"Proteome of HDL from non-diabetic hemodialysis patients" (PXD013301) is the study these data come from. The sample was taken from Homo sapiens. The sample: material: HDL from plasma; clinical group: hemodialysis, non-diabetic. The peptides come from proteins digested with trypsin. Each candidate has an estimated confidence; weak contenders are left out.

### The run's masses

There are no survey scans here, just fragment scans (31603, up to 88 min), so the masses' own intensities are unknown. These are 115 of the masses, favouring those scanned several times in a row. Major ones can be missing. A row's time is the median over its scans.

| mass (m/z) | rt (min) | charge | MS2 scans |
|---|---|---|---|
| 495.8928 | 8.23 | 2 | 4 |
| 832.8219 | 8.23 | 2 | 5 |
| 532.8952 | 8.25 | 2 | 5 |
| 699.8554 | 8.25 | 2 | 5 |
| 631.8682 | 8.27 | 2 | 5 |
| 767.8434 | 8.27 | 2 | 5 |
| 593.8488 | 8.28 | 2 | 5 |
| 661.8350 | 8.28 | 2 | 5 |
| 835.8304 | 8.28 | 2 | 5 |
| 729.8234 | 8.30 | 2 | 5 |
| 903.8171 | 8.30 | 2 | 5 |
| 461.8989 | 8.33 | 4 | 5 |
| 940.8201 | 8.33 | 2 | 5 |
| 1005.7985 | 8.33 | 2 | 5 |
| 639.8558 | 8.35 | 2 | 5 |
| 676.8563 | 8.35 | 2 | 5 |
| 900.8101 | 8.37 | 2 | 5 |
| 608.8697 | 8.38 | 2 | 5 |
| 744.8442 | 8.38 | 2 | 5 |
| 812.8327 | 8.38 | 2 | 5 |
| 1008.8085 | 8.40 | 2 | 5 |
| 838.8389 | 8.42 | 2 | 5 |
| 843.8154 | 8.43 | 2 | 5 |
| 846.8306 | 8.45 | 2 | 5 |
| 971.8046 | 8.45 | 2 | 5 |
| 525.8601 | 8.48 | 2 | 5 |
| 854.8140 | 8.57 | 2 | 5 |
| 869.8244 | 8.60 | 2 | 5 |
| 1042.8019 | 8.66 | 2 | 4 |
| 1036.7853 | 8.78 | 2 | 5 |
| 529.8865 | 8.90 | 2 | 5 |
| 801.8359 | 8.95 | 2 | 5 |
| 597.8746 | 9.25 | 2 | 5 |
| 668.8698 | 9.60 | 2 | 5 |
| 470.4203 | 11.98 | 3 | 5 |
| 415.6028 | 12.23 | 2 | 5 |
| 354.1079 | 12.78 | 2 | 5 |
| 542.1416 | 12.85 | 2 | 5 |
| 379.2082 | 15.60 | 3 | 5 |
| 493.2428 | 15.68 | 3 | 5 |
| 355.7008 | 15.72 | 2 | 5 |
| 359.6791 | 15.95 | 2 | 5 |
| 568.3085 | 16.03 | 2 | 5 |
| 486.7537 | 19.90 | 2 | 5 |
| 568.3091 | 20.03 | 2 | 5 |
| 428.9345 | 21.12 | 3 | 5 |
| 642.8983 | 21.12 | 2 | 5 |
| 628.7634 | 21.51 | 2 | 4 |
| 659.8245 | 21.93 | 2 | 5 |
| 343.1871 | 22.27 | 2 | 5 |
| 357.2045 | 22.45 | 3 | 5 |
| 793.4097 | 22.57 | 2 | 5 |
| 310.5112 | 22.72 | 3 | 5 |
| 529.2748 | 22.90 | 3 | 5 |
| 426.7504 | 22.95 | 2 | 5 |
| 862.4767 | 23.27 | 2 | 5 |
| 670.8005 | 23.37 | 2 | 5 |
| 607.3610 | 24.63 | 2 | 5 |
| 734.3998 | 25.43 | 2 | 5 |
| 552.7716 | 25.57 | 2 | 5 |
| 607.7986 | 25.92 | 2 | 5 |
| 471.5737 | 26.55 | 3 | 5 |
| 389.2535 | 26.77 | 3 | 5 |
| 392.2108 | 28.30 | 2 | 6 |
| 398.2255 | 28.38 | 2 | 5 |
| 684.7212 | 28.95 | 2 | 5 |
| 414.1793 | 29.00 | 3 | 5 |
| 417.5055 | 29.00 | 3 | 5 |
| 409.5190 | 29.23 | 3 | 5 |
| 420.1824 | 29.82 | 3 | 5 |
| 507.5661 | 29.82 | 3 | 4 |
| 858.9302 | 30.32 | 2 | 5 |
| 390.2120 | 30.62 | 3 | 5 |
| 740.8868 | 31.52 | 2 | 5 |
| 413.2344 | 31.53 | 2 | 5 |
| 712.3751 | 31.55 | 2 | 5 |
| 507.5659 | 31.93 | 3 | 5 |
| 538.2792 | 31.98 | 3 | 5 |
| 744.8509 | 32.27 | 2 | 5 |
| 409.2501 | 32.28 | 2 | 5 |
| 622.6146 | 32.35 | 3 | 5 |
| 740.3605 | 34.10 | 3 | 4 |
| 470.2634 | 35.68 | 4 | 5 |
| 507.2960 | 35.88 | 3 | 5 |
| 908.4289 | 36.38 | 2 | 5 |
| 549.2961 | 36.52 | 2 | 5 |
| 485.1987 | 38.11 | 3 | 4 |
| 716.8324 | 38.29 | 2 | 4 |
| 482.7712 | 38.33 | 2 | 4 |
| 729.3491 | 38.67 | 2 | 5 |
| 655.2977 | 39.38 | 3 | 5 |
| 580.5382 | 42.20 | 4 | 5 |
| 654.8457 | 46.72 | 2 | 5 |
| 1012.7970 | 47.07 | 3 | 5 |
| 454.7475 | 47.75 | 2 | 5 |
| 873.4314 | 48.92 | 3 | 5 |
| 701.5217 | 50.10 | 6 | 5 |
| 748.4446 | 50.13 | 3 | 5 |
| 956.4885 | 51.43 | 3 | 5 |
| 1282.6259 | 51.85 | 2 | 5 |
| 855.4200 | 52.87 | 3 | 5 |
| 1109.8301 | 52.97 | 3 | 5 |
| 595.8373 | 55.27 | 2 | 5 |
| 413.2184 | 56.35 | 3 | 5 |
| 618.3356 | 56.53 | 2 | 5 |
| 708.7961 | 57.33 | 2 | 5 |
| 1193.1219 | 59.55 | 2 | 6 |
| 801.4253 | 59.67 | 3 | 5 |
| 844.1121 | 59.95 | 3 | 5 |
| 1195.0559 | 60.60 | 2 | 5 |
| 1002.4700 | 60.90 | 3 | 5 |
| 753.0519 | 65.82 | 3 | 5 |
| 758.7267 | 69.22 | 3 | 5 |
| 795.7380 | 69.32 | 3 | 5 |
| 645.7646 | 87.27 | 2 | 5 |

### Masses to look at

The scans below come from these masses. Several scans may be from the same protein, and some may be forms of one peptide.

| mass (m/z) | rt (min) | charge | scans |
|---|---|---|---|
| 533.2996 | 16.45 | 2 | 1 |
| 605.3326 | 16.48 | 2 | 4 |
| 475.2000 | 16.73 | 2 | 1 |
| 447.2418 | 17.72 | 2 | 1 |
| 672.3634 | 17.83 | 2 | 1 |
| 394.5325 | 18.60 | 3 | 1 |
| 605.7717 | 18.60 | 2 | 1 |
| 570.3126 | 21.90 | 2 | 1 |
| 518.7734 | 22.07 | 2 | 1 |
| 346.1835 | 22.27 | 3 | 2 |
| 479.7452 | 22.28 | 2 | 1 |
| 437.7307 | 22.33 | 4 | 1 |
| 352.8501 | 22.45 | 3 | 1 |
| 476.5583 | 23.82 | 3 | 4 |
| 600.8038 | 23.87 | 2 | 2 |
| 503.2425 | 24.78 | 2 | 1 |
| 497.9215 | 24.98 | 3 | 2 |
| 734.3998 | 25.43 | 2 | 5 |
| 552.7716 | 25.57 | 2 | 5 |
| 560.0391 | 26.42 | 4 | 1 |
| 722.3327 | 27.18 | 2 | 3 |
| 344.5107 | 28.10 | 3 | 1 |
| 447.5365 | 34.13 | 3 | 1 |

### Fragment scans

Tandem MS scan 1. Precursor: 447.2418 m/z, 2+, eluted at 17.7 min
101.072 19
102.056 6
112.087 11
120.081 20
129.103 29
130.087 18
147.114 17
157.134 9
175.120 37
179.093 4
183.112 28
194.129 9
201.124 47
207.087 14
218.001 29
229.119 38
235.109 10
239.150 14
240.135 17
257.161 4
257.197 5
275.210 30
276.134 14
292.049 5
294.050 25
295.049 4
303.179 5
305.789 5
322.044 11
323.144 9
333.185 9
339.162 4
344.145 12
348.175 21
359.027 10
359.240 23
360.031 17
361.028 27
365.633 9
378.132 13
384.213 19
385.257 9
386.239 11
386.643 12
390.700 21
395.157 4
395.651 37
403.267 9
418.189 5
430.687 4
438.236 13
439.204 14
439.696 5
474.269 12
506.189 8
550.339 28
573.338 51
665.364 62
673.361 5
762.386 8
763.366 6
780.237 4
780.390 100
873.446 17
Fragment assignments: 147.11 -> y1; 275.21 -> y2; 403.27 -> y3; 550.34 -> y4; 665.36 -> y5; 333.19 -> y5^2; 780.39 -> y6; 390.70 -> y6^2; 229.12 -> b2; 344.15 -> b3; 129.10 -> y1-H2O; 130.09 -> y1-NH3; 257.20 -> y2-H2O; 385.26 -> y3-H2O; 386.24 -> y3-NH3; 762.39 -> y6-H2O; 763.37 -> y6-NH3; 201.12 -> a2; 438.24 -> precursor-H2O^2; 257.16 -> internal QK; 276.13 -> internal FQ; 378.13 -> internal DDF; 506.19 -> internal DDFQ; 101.07 -> Imm-Q; 120.08 -> Imm-F
ID: LDDFQKK
How sure: high, 99%
Source protein: Apolipoprotein A-I (APOA1, P02647)

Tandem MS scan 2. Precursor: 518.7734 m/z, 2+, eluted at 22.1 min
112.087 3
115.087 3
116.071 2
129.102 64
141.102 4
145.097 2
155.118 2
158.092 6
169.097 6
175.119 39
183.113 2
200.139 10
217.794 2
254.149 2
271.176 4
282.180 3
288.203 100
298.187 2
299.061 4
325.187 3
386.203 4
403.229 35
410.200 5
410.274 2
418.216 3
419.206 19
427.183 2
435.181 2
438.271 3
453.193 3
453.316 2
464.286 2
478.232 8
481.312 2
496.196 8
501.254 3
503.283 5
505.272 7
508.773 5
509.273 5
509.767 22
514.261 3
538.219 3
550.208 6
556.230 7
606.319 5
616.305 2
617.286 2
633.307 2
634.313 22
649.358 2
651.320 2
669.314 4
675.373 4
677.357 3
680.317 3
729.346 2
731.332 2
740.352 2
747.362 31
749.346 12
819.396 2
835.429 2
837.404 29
Fragment assignments: 175.12 -> y1; 288.20 -> y2; 403.23 -> y3; 556.23 -> y4; 669.31 -> y5; 740.35 -> y6; 837.40 -> y7; 419.21 -> y7^2; 200.14 -> b2; 481.31 -> b5; 634.31 -> b6; 749.35 -> b7; 158.09 -> y1-NH3; 271.18 -> y2-NH3; 386.20 -> y3-NH3; 538.22 -> y4-H2O; 819.40 -> y7-H2O; 410.20 -> y7-H2O^2; 183.11 -> b2-NH3; 464.29 -> b5-NH3; 616.31 -> b6-H2O; 617.29 -> b6-NH3; 731.33 -> b7-H2O; 453.32 -> a5; 606.32 -> a6; 509.77 -> precursor-H2O^2; 141.10 -> internal PA-CO; 169.10 -> internal PA; 282.18 -> internal PAL; 410.27 -> internal KPAL; 435.18 -> internal PALE(al); 550.21 -> internal PALE(al)D; 112.09 -> Imm-R-NH3
ID: AKPALEDLR with an aluminium ion in place of three protons (+23.958 Da) (unlocalised)
How sure: fairly high, 85%
Close rivals: something unlisted - very low, 15%
Source protein: Apolipoprotein A-I (APOA1, P02647)

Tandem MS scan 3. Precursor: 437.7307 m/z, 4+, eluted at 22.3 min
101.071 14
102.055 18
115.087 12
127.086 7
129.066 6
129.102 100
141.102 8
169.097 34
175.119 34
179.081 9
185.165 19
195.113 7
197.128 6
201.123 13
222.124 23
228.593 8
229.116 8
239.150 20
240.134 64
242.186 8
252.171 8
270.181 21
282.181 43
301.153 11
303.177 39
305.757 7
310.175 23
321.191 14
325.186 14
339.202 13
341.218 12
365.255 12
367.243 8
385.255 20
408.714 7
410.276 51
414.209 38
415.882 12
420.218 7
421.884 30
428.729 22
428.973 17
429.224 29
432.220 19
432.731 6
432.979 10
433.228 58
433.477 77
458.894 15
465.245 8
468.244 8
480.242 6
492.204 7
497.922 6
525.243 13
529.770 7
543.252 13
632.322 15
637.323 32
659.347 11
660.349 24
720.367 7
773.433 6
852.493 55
Fragment assignments: 175.12 -> y1; 303.18 -> y3; 432.22 -> y4; 632.32 -> y11^2; 421.88 -> y11^3; 497.92 -> y13^3; 414.21 -> y4-H2O; 543.25 -> y5-NH3; 239.15 -> b2-H2O; 240.13 -> b2-NH3; 339.20 -> b3-NH3; 468.24 -> b4-NH3; 529.77 -> b9-NH3^2; 101.07 -> a1; 433.23 -> precursor-H2O^4; 433.48 -> precursor-NH3^4; 367.24 -> internal PLR; 102.06 -> Imm-E
ID: QKVEPLRAELQEGAR + an aluminium ion in place of three protons (+23.958 Da) (site open)
How sure: low, 40%
Close rivals: something unlisted - low, 60%
Source protein: Apolipoprotein A-I (APOA1, P02647), if the peptide is right

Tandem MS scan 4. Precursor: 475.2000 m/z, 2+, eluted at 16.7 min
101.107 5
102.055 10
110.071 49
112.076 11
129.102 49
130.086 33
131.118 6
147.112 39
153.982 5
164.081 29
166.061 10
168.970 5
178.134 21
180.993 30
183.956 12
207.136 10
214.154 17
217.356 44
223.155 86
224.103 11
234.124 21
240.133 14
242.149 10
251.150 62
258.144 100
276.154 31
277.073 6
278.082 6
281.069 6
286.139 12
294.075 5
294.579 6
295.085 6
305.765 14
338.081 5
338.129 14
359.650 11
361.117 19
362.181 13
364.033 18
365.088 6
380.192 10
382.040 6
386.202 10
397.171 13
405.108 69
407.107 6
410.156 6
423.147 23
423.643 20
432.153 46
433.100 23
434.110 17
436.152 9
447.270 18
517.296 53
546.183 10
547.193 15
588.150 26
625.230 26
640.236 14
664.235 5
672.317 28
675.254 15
Fragment assignments: 147.11 -> y1; 276.15 -> y2; 517.30 -> y4; 251.15 -> b2; 433.10 -> b3; 546.18 -> b4; 129.10 -> y1-H2O; 130.09 -> y1-NH3; 258.14 -> y2-H2O; 386.20 -> y3-H2O; 223.16 -> a2; 405.11 -> a3; 214.15 -> internal LQ-CO; 242.15 -> internal LQ; 101.11 -> Imm-K; 102.06 -> Imm-E; 110.07 -> Imm-H
ID: LHELQEK with an iron(III) ion in place of three protons (+52.911 Da); the site is not settled
How sure: fairly high, 90%
Source protein: Apolipoprotein A-I (APOA1, P02647)

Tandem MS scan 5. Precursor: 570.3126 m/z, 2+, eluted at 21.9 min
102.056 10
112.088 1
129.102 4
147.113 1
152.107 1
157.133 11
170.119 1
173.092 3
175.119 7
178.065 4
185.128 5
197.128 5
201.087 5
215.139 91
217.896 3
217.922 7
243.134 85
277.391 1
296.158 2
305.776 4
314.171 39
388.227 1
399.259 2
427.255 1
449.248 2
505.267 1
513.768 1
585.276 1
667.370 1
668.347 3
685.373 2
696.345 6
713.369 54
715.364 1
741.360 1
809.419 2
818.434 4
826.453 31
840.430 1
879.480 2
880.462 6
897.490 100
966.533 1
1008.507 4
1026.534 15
Fragment assignments: 175.12 -> y1; 585.28 -> y6; 713.37 -> y7; 826.45 -> y8; 897.49 -> y9; 449.25 -> y9^2; 1026.53 -> y10; 513.77 -> y10^2; 243.13 -> b2; 314.17 -> b3; 427.26 -> b4; 696.35 -> y7-NH3; 809.42 -> y8-NH3; 879.48 -> y9-H2O; 880.46 -> y9-NH3; 296.16 -> b3-H2O; 215.14 -> a2; 399.26 -> a4; 157.13 -> internal AL-CO; 173.09 -> internal EA-CO; 185.13 -> internal AL; 201.09 -> internal EA; 102.06 -> Imm-E; 112.09 -> Imm-R-NH3
ID: LEALKE(-h2o)NGGAR
How sure: medium, 75%
Close rivals: something unlisted - very low, 25%
Source protein: Apolipoprotein A-I (APOA1, P02647), if the peptide is right

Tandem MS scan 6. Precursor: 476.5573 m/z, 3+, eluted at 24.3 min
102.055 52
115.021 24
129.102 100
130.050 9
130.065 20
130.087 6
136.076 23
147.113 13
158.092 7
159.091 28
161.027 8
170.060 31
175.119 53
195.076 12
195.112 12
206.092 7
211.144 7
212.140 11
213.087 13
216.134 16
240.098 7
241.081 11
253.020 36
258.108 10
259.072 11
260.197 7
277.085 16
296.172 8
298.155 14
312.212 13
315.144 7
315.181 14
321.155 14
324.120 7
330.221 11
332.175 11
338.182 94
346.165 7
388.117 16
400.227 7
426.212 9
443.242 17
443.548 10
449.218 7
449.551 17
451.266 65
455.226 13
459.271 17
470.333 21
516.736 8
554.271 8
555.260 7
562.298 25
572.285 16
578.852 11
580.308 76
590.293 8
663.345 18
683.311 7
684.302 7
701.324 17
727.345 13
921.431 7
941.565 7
Fragment assignments: 175.12 -> y1; 338.18 -> y2; 451.27 -> y3; 580.31 -> y4; 727.35 -> y5; 315.18 -> b2; 158.09 -> b2^2; 443.24 -> b3; 572.29 -> b4; 701.32 -> b5; 321.16 -> y2-NH3; 562.30 -> y4-H2O; 663.35 -> y5-CH4SO; 921.43 -> y7-CH4SO; 298.16 -> b2-NH3; 426.21 -> b3-NH3; 554.27 -> b4-H2O; 555.26 -> b4-NH3; 683.31 -> b5-H2O; 684.30 -> b5-NH3; 455.23 -> precursor-CH4SO^3; 240.10 -> internal QE-H2O; 258.11 -> internal QE; 259.07 -> internal EM(ox)-H2O; 277.09 -> internal EM(ox); 315.14 -> internal WQ; 102.06 -> Imm-E; 136.08 -> Imm-Y; 159.09 -> Imm-W
ID: KWQEEM(ox)ELYR
How sure: high, 99%
Source protein: Apolipoprotein A-I (APOA1, P02647)

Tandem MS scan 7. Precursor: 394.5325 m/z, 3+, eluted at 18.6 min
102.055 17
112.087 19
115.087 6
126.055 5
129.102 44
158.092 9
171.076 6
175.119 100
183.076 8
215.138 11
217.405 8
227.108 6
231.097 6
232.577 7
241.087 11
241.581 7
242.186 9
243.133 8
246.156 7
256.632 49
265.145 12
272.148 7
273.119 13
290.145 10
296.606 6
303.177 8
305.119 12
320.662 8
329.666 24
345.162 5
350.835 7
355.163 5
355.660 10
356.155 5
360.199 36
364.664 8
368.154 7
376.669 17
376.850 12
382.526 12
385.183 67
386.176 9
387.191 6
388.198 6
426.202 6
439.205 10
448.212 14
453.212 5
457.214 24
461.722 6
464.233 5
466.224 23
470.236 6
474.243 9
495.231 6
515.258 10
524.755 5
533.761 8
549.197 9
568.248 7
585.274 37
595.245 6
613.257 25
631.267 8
Fragment assignments: 175.12 -> y1; 246.16 -> y2; 303.18 -> y3; 360.20 -> y4; 474.24 -> y5; 290.15 -> y8^3; 470.24 -> y9^2; 243.13 -> b2; 158.09 -> y1-NH3; 457.21 -> y5-NH3; 305.12 -> y6-H2O^2; 426.20 -> y8-NH3^2; 461.72 -> y9-NH3^2; 495.23 -> b10-H2O^2; 215.14 -> a2; 466.22 -> internal ALKE(al); 102.06 -> Imm-E; 112.09 -> Imm-R-NH3
ID: LEALKENGGAR, carrying an aluminium ion in place of three protons (+23.958 Da) at an undetermined site
How sure: fairly high, 90%
Source protein: Apolipoprotein A-I (APOA1, P02647)

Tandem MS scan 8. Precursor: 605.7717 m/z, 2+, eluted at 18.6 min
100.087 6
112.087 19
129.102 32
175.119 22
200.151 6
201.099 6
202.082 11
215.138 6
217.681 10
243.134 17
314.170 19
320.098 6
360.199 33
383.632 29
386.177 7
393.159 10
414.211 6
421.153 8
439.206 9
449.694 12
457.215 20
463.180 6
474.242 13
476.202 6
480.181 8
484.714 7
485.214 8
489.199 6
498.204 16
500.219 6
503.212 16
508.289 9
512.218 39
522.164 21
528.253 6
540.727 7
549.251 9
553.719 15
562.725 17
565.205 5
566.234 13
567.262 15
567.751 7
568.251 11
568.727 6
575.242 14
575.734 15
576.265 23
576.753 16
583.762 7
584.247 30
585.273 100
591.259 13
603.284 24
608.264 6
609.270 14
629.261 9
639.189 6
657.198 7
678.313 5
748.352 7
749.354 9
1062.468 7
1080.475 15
Fragment assignments: nothing assigned
ID: unassigned

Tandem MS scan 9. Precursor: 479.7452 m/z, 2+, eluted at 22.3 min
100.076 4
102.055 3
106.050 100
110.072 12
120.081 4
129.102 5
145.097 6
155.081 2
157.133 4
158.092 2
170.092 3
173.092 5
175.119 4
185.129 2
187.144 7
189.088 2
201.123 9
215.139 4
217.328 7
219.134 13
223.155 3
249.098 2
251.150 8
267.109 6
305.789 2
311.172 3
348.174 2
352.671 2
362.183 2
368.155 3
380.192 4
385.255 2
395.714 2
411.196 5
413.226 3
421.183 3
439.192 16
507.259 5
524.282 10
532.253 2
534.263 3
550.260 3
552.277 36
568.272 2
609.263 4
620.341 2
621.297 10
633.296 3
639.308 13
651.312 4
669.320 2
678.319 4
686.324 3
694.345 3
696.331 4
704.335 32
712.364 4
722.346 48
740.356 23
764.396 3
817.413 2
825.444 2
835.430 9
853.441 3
Fragment assignments: 106.05 -> y1; 219.13 -> y2; 173.09 -> b2; 439.19 -> b4; 552.28 -> b5; 639.31 -> b6; 740.36 -> b7; 853.44 -> b8; 201.12 -> y2-H2O; 155.08 -> b2-H2O; 421.18 -> b4-H2O; 534.26 -> b5-H2O; 621.30 -> b6-H2O; 722.35 -> b7-H2O; 835.43 -> b8-H2O; 145.10 -> a2; 411.20 -> a4; 524.28 -> a5; 712.36 -> a7; 825.44 -> a8; 187.14 -> internal TL-CO; 189.09 -> internal ST; 215.14 -> internal TL; 223.16 -> internal HL-CO; 249.10 -> internal EH-H2O; 251.15 -> internal HL; 267.11 -> internal EH; 362.18 -> internal EHL-H2O; 368.16 -> internal TEH; 380.19 -> internal EHL; 102.06 -> Imm-E; 110.07 -> Imm-H
ID: ATEHLSTLS
How sure: high, 99%
Source protein: Apolipoprotein A-I (APOA1, P02647)

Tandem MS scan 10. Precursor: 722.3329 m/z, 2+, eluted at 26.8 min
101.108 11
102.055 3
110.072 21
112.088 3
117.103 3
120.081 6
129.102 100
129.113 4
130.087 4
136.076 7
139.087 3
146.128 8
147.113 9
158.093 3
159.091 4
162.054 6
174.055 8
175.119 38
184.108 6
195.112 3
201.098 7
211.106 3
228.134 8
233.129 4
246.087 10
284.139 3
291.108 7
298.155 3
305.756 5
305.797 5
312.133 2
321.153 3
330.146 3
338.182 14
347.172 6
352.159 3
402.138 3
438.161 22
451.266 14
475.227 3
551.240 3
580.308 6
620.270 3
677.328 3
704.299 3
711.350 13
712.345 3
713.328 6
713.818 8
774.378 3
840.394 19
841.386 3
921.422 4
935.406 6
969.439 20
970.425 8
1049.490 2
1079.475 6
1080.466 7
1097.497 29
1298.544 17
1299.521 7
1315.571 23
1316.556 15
Against scan 6, this peptide measures about 16.00 Da heavier. Shared peaks include scan 6's y1, y2, y3 and y4.
Fragment assignments: 175.12 -> y1; 338.18 -> y2; 451.27 -> y3; 580.31 -> y4; 711.35 -> y5; 840.39 -> y6; 969.44 -> y7; 1097.50 -> y8; 1315.57 -> y9; 347.17 -> b2; 475.23 -> b3; 158.09 -> y1-NH3; 321.15 -> y2-NH3; 1079.48 -> y8-H2O; 1080.47 -> y8-NH3; 1298.54 -> y9-NH3; 330.15 -> b2-NH3; 101.11 -> a1; 713.33 -> precursor-H2O^2; 713.82 -> precursor-NH3^2; 102.06 -> Imm-E; 112.09 -> Imm-R-NH3; 129.11 -> Imm-R; 136.08 -> Imm-Y; 159.09 -> Imm-W
ID: KW(diox)QEEMELYR
How sure: fairly high, 90%
Source protein: Apolipoprotein A-I (APOA1, P02647)

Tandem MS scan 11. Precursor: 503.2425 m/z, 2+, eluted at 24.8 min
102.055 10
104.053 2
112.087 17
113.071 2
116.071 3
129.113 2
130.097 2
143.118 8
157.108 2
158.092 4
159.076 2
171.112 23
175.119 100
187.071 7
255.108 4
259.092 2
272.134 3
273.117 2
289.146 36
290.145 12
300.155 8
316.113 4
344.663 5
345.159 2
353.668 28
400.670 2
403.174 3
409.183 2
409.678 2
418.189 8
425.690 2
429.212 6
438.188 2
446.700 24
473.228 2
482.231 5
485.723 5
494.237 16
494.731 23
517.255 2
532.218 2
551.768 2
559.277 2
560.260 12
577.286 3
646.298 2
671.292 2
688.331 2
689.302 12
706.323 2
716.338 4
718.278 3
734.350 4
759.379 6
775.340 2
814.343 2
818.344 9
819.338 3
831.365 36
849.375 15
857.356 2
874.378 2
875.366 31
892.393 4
Fragment assignments: 175.12 -> y1; 290.15 -> y2; 577.29 -> y4; 289.15 -> y4^2; 706.32 -> y5; 353.67 -> y5^2; 418.19 -> y6^2; 892.39 -> y7; 446.70 -> y7^2; 171.11 -> b2; 300.16 -> b3; 716.34 -> b6; 831.37 -> b7; 157.11 -> y1-H2O; 158.09 -> y1-NH3; 272.13 -> y2-H2O; 273.12 -> y2-NH3; 559.28 -> y4-H2O; 560.26 -> y4-NH3; 689.30 -> y5-NH3; 344.66 -> y5-H2O^2; 345.16 -> y5-NH3^2; 818.34 -> y6-NH3; 409.18 -> y6-H2O^2; 409.68 -> y6-NH3^2; 874.38 -> y7-H2O; 875.37 -> y7-NH3; 438.19 -> y7-NH3^2; 814.34 -> b7-NH3; 143.12 -> a2; 494.24 -> precursor-H2O^2; 494.73 -> precursor-NH3^2; 159.08 -> internal GE-CO; 187.07 -> internal GE; 259.09 -> internal EE; 316.11 -> internal GEE; 403.17 -> internal MRD; 532.22 -> internal EMRD; 102.06 -> Imm-E; 104.05 -> Imm-M; 112.09 -> Imm-R-NH3; 129.11 -> Imm-R
ID: LGEEMRDR
How sure: high, 99%
Source protein: Apolipoprotein A-I (APOA1, P02647)

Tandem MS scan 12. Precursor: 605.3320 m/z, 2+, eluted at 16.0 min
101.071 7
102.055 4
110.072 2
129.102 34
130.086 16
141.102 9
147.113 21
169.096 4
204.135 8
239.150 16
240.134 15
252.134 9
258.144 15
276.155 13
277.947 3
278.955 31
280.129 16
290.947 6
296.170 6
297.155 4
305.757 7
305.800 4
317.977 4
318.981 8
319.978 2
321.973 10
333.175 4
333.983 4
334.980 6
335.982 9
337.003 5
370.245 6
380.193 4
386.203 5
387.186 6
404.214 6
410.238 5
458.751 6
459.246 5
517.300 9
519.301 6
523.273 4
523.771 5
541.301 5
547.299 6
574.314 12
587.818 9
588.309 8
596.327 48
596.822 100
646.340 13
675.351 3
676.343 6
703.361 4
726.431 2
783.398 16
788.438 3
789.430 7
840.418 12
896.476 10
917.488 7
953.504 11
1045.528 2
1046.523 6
Relative to scan 4, this peptide measures about 260.26 Da heavier. The peaks in common include that scan's y1, y2 and y4.
Fragment assignments: 147.11 -> y1; 276.16 -> y2; 404.21 -> y3; 517.30 -> y4; 646.34 -> y5; 840.42 -> y6; 953.50 -> y7; 541.30 -> y8^2; 370.25 -> b3; 129.10 -> y1-H2O; 130.09 -> y1-NH3; 258.14 -> y2-H2O; 386.20 -> y3-H2O; 387.19 -> y3-NH3; 239.15 -> b2-H2O; 240.13 -> b2-NH3; 547.30 -> b4-NH3; 675.35 -> b5-H2O; 676.34 -> b5-NH3; 788.44 -> b6-H2O; 789.43 -> b6-NH3; 917.49 -> b7-NH3; 458.75 -> b7-H2O^2; 459.25 -> b7-NH3^2; 1046.52 -> b8-NH3; 523.27 -> b8-H2O^2; 523.77 -> b8-NH3^2; 101.07 -> a1; 596.33 -> precursor-H2O^2; 596.82 -> precursor-NH3^2; 102.06 -> Imm-E; 110.07 -> Imm-H
ID: QKLH(cam)ELQEK
How sure: low, 60%
Close rivals: QK(cam)LHELQEK - very low, 15%; something unlisted - very low, 25%
The site of the modification is ambiguous.
Source protein: Apolipoprotein A-I (APOA1, P02647), if the peptide is right

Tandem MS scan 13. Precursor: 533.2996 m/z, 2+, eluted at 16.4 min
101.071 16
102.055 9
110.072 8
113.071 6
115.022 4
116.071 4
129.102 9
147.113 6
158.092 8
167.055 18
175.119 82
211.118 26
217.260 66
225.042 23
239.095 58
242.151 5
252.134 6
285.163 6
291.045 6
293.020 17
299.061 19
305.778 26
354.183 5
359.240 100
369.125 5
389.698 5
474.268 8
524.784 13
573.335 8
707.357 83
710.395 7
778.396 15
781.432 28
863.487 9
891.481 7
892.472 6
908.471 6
Fragment assignments: 175.12 -> y1; 359.24 -> y3; 474.27 -> y4; 573.34 -> y5; 710.40 -> y6; 781.43 -> y7; 707.36 -> b6; 354.18 -> b6^2; 778.40 -> b7; 389.70 -> b7^2; 891.48 -> b8; 158.09 -> y1-NH3; 101.07 -> a1; 863.49 -> a8; 524.78 -> precursor-NH3^2; 110.07 -> Imm-H
ID: (cam)-ARAHVDALR
How sure: low, 50%
Close rivals: something unlisted - low, 50%
Source protein: Apolipoprotein A-I (APOA1, P02647), if the peptide is right

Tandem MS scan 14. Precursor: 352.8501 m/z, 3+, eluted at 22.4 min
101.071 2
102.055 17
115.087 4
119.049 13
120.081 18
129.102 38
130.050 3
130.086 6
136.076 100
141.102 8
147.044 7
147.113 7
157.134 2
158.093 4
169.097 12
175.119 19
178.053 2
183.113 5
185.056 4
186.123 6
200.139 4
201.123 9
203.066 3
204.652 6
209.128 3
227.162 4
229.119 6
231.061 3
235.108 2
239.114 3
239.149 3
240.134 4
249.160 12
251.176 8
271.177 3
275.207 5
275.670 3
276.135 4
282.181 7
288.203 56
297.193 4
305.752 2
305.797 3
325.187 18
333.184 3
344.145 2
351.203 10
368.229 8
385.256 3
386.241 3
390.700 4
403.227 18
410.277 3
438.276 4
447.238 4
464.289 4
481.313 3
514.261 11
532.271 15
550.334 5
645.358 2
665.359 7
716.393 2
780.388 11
Relative to scan 1, the neutral mass is about 163.06 Da heavier. Recurring here: that scan's y1, y2, y4, y5, y5^2, y6 and y6^2.
Fragment assignments: 147.11 -> y1; 275.21 -> y2; 550.33 -> y4; 275.67 -> y4^2; 665.36 -> y5; 333.18 -> y5^2; 780.39 -> y6; 390.70 -> y6^2; 447.24 -> y7^2; 129.10 -> y1-H2O; 130.09 -> y1-NH3; 385.26 -> y3-H2O; 386.24 -> y3-NH3; 249.16 -> a2; 344.15 -> internal LDD; 101.07 -> Imm-Q; 120.08 -> Imm-F; 136.08 -> Imm-Y
ID: YLDDFQKK
How sure: fairly high, 95%
Source protein: Apolipoprotein A-I (APOA1, P02647)

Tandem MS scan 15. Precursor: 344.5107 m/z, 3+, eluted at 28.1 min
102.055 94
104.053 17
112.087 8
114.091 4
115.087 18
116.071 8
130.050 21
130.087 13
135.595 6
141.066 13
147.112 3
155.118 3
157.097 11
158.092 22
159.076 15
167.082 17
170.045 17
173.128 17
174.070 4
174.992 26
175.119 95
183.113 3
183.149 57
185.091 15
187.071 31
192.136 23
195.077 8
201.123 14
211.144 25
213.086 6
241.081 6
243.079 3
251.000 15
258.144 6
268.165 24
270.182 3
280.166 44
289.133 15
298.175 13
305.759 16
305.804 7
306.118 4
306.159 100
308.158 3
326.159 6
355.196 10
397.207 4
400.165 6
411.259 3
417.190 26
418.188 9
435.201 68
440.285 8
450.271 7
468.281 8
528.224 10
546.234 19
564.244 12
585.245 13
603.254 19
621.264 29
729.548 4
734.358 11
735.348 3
Fragment assignments: 175.12 -> y1; 306.16 -> y2; 435.20 -> y3; 564.24 -> y4; 621.26 -> y5; 201.12 -> b2; 298.18 -> b3; 411.26 -> b4; 468.28 -> b5; 158.09 -> y1-NH3; 289.13 -> y2-NH3; 417.19 -> y3-H2O; 546.23 -> y4-H2O; 603.25 -> y5-H2O; 183.11 -> b2-H2O; 280.17 -> b3-H2O; 450.27 -> b5-H2O; 173.13 -> a2; 270.18 -> a3; 440.29 -> a5; 157.10 -> internal SP-CO; 159.08 -> internal GE-CO; 167.08 -> internal SP-H2O; 183.15 -> internal PL-CO; 185.09 -> internal SP; 187.07 -> internal GE; 211.14 -> internal PL; 268.17 -> internal PLG; 355.20 -> internal SPLG; 397.21 -> internal PLGE; 102.06 -> Imm-E; 104.05 -> Imm-M; 112.09 -> Imm-R-NH3
ID: LSPLGEEMR
How sure: high, 99%
Source protein: Apolipoprotein A-I (APOA1, P02647)

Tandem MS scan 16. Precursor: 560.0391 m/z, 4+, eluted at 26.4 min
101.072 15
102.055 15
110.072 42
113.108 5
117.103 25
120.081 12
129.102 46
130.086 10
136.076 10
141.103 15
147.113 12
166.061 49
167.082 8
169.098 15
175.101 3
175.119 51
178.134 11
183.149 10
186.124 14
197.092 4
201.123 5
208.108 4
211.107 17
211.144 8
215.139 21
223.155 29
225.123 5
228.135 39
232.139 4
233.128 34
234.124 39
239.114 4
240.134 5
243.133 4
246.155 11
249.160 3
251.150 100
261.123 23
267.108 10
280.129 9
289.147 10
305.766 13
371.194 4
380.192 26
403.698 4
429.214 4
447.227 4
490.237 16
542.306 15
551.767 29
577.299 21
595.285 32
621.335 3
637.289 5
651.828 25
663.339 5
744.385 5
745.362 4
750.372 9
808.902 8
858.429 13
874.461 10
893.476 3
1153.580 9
Fragment assignments: 175.12 -> y1; 289.15 -> y4^2; 551.77 -> y9^2; 595.29 -> y10^2; 651.83 -> y11^2; 744.39 -> y12^2; 808.90 -> y13^2; 251.15 -> b2; 380.19 -> b3; 621.34 -> b5; 750.37 -> b6; 223.16 -> a2; 371.19 -> internal ELQ; 101.07 -> Imm-Q; 102.06 -> Imm-E; 110.07 -> Imm-H
ID: LHELQEK(cam)LSPLGEEMRDR
How sure: fairly high, 90%
Source protein: Apolipoprotein A-I (APOA1, P02647)

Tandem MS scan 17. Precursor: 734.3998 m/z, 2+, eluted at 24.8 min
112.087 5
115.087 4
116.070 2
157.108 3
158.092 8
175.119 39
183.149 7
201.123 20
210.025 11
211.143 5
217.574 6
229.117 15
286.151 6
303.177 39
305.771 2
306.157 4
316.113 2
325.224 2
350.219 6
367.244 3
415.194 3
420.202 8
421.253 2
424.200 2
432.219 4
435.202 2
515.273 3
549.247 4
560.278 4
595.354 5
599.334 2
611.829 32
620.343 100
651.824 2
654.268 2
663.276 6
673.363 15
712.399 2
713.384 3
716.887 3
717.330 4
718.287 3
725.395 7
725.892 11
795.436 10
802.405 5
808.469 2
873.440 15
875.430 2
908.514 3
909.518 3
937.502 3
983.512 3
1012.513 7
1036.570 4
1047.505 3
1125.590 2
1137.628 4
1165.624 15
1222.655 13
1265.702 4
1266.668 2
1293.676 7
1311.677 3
Fragment assignments: 175.12 -> y1; 303.18 -> y3; 432.22 -> y4; 560.28 -> y5; 673.36 -> y6; 802.41 -> y7; 873.44 -> y8; 515.27 -> y9^2; 620.34 -> y11^2; 229.12 -> b2; 595.35 -> b5; 795.44 -> b7; 908.51 -> b8; 1036.57 -> b9; 1165.62 -> b10; 611.83 -> b11^2; 1293.68 -> b12; 157.11 -> y1-H2O; 158.09 -> y1-NH3; 286.15 -> y3-NH3; 415.19 -> y4-NH3; 1012.51 -> y9-NH3; 1125.59 -> y10-NH3; 201.12 -> a2; 1137.63 -> a10; 725.40 -> precursor-H2O^2; 725.89 -> precursor-NH3^2; 183.15 -> internal PL-CO; 211.14 -> internal PL; 367.24 -> internal PLR; 112.09 -> Imm-R-NH3; 909.52 -> b8 isotope
ID: VEPLRAELQEGAR
How sure: high, 99%
Source protein: Apolipoprotein A-I (APOA1, P02647)

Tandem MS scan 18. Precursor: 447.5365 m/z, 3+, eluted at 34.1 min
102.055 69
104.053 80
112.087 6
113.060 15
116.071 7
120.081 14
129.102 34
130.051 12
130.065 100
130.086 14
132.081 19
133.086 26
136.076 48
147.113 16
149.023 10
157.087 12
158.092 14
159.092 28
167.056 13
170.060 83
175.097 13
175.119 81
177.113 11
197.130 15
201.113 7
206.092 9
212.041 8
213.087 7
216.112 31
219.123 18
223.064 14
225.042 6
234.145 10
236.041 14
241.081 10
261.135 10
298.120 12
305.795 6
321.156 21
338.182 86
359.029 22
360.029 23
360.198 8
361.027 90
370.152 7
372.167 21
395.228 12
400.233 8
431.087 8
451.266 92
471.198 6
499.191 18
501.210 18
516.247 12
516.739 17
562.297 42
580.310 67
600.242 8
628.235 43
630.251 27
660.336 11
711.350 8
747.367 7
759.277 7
Relative to scan 6, the neutral mass is about 87.06 Da lighter. Shared peaks include that scan's y1, y2, y3 and y4.
Fragment assignments: 175.12 -> y1; 338.18 -> y2; 451.27 -> y3; 580.31 -> y4; 711.35 -> y5; 372.17 -> b2; 501.21 -> b3; 630.25 -> b4; 158.09 -> y1-NH3; 321.16 -> y2-NH3; 562.30 -> y4-H2O; 216.11 -> a1; 102.06 -> Imm-E; 104.05 -> Imm-M; 112.09 -> Imm-R-NH3; 136.08 -> Imm-Y; 159.09 -> Imm-W
ID: (cam)-WQEEMELYR
How sure: medium, 70%
Close rivals: something unlisted - very low, 30%
Source protein: Apolipoprotein A-I (APOA1, P02647), if the peptide is right

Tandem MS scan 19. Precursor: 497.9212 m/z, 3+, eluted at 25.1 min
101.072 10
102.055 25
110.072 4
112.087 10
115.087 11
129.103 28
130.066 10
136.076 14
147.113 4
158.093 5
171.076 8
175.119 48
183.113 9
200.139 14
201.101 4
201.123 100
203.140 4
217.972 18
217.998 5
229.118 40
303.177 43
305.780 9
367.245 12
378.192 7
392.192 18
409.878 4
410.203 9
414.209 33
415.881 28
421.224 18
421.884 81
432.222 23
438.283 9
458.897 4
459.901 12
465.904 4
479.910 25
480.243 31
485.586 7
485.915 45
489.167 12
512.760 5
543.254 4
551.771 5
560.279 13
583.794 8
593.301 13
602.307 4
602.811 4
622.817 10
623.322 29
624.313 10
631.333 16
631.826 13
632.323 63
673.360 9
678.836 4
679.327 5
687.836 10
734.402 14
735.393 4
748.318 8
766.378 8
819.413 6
Relative to scan 17, this peptide measures about 23.96 Da heavier. Recurring here: scan 17's b2, y1, y3, y4, y5 and y6. Moved by the same mass, divided by the ion's charge: that scan's y11^2 to 632.32.
Fragment assignments: 175.12 -> y1; 303.18 -> y3; 432.22 -> y4; 560.28 -> y5; 673.36 -> y6; 583.79 -> y10^2; 632.32 -> y11^2; 421.88 -> y11^3; 229.12 -> b2; 410.20 -> b7^2; 158.09 -> y1-NH3; 414.21 -> y4-H2O; 543.25 -> y5-NH3; 623.32 -> y11-H2O^2; 687.84 -> y12-H2O^2; 201.12 -> a2; 367.25 -> internal PLR; 438.28 -> internal PLRA; 101.07 -> Imm-Q; 102.06 -> Imm-E; 112.09 -> Imm-R-NH3
ID: VEPLRAELQEGAR with an aluminium ion in place of three protons (+23.958 Da); the site is not settled
How sure: fairly high, 90%
Source protein: Apolipoprotein A-I (APOA1, P02647)

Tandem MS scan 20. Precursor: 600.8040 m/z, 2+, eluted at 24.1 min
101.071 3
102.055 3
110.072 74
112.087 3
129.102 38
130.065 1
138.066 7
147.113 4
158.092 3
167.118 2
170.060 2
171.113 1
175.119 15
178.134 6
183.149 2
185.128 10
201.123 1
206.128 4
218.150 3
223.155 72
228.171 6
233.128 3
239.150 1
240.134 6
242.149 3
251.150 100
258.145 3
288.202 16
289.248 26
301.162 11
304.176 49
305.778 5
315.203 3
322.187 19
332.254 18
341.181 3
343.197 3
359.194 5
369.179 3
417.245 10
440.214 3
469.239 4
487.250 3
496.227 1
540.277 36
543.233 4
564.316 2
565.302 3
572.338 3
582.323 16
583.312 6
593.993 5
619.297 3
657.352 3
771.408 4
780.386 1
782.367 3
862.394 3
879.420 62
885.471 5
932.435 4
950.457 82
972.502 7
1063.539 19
Fragment assignments: 175.12 -> y1; 288.20 -> y2; 417.25 -> y3; 782.37 -> y6; 879.42 -> y7; 440.21 -> y7^2; 950.46 -> y8; 1063.54 -> y9; 251.15 -> b2; 322.19 -> b3; 158.09 -> y1-NH3; 862.39 -> y7-NH3; 304.18 -> b3-H2O; 223.16 -> a2; 185.13 -> internal LA; 102.06 -> Imm-E; 110.07 -> Imm-H; 112.09 -> Imm-R-NH3
ID: HLAPYSDELR
How sure: high, 99%
Source protein: Apolipoprotein A-I (APOA1, P02647)

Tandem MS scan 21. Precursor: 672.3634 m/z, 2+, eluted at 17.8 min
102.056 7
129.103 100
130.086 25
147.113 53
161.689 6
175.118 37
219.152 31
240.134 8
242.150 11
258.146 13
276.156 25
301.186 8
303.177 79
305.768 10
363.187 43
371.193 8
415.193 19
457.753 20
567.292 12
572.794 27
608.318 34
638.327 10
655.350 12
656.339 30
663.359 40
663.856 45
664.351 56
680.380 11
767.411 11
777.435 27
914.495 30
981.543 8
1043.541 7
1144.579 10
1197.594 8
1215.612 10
Fragment assignments: 147.11 -> y1; 276.16 -> y2; 363.19 -> y3; 664.35 -> y6; 777.44 -> y7; 914.50 -> y8; 457.75 -> y8^2; 1043.54 -> y9; 1144.58 -> y10; 572.79 -> y10^2; 1215.61 -> y11; 608.32 -> y11^2; 301.19 -> b3; 567.29 -> b5; 680.38 -> b6; 767.41 -> b7; 981.54 -> b9; 1197.59 -> b11; 129.10 -> y1-H2O; 130.09 -> y1-NH3; 258.15 -> y2-H2O; 663.36 -> precursor-H2O^2; 663.86 -> precursor-NH3^2; 102.06 -> Imm-E
ID: KATEHLSTLSEK
How sure: high, 99%
Source protein: Apolipoprotein A-I (APOA1, P02647)

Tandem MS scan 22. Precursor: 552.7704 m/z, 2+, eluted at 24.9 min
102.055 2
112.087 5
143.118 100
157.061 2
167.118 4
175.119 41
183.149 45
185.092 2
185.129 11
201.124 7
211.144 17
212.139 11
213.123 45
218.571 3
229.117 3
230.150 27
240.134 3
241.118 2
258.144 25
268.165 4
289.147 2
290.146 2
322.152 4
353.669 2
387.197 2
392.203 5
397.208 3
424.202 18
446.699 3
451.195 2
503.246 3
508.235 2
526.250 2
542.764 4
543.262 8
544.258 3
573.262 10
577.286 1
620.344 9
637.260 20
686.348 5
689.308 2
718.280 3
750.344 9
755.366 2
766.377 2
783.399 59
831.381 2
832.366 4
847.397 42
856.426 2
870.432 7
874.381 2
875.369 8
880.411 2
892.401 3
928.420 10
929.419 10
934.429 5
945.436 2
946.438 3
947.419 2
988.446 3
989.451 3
Fragment assignments: 175.12 -> y1; 322.15 -> y2; 451.20 -> y3; 637.26 -> y5; 750.34 -> y6; 847.40 -> y7; 424.20 -> y7^2; 934.43 -> y8; 258.14 -> b2; 387.20 -> y3-CH4SO; 573.26 -> y5-CH4SO; 686.35 -> y6-CH4SO; 783.40 -> y7-CH4SO; 392.20 -> y7-CH4SO^2; 870.43 -> y8-CH4SO; 240.13 -> b2-H2O; 143.12 -> a1; 230.15 -> a2; 544.26 -> precursor-NH3^2; 183.15 -> internal PL-CO; 185.09 -> internal SP; 211.14 -> internal PL; 268.17 -> internal PLG; 397.21 -> internal PLGE; 526.25 -> internal PLGEE; 102.06 -> Imm-E; 112.09 -> Imm-R-NH3
ID: (cam)-LSPLGEEM(ox)R
How sure: fairly high, 85%
Close rivals: something unlisted - very low, 15%
Source protein: Apolipoprotein A-I (APOA1, P02647)

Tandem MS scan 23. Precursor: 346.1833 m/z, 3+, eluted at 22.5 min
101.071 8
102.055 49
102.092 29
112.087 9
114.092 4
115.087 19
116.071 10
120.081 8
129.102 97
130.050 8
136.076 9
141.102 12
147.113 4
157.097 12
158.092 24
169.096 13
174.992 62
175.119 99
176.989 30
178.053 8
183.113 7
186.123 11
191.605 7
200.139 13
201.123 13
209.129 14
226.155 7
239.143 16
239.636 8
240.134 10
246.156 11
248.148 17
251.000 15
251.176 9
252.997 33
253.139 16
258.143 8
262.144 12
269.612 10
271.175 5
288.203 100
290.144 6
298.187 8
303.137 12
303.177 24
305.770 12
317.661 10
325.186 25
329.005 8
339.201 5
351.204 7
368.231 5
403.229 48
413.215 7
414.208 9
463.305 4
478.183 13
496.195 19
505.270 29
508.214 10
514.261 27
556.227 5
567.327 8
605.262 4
Same neutral mass as scan 2, in a different charge state and at about the same time. The peaks in common include scan 2's b2, y1, y2, y3 and y4.
Fragment assignments: 175.12 -> y1; 288.20 -> y2; 403.23 -> y3; 556.23 -> y4; 200.14 -> b2; 368.23 -> b4; 317.66 -> b6^2; 158.09 -> y1-NH3; 271.18 -> y2-NH3; 269.61 -> y4-H2O^2; 183.11 -> b2-NH3; 351.20 -> b4-NH3; 463.31 -> b5-H2O; 112.09 -> Imm-R-NH3
ID: AKPALEDLR with an aluminium ion in place of three protons (+23.958 Da) (unlocalised)
How sure: fairly high, 90%
Source protein: Apolipoprotein A-I (APOA1, P02647)

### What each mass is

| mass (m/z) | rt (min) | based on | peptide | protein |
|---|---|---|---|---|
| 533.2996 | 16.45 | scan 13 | (cam)-ARAHVDALR (only a guess) | APOA1, if the peptide is right |
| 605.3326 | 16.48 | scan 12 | QKLH(cam)ELQEK (uncertain) | APOA1, if the peptide is right |
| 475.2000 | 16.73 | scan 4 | LHELQEK with an iron(III) ion in place of three protons (+52.911 Da) (unlocalised) | APOA1 |
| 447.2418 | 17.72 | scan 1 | LDDFQKK | APOA1 |
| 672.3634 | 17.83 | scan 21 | KATEHLSTLSEK | APOA1 |
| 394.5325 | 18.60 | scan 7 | LEALKENGGAR plus an aluminium ion in place of three protons (+23.958 Da), site not determined | APOA1 |
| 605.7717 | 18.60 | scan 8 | not assigned | - |
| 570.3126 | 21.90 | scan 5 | LEALKE(-h2o)NGGAR (uncertain) | APOA1, if the peptide is right |
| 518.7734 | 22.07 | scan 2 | AKPALEDLR, carrying an aluminium ion in place of three protons (+23.958 Da) at an undetermined site | APOA1 |
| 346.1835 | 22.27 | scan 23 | AKPALEDLR plus an aluminium ion in place of three protons (+23.958 Da), site not determined | APOA1 |
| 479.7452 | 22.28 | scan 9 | ATEHLSTLS | APOA1 |
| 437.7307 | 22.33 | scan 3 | QKVEPLRAELQEGAR and an aluminium ion in place of three protons (+23.958 Da), position not fixed by the fragments (only a guess) | APOA1, if the peptide is right |
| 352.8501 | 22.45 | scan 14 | YLDDFQKK | APOA1 |
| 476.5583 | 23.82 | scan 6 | KWQEEM(ox)ELYR | APOA1 |
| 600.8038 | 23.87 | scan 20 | HLAPYSDELR | APOA1 |
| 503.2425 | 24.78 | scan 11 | LGEEMRDR | APOA1 |
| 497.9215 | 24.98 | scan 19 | VEPLRAELQEGAR and an aluminium ion in place of three protons (+23.958 Da), position not fixed by the fragments | APOA1 |
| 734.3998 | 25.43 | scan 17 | VEPLRAELQEGAR | APOA1 |
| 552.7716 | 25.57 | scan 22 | (cam)-LSPLGEEM(ox)R | APOA1 |
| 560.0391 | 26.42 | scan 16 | LHELQEK(cam)LSPLGEEMRDR | APOA1 |
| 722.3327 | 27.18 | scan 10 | KW(diox)QEEMELYR | APOA1 |
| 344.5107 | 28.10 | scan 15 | LSPLGEEMR | APOA1 |
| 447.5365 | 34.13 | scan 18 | (cam)-WQEEMELYR (uncertain) | APOA1, if the peptide is right |

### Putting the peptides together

- Scans 1, 2, 4, 6, 7, 9, 10, 11, 14, 15, 16, 17, 19, 20, 21, 22 and 23: 13 peptides of Apolipoprotein A-I (APOA1, P02647). These scans cover residues 124-140, 143-155, 158-175, 186-195, 202-212 and 219-239 of its 267 residues. Scans 3, 5, 12, 13 and 18 may belong here too.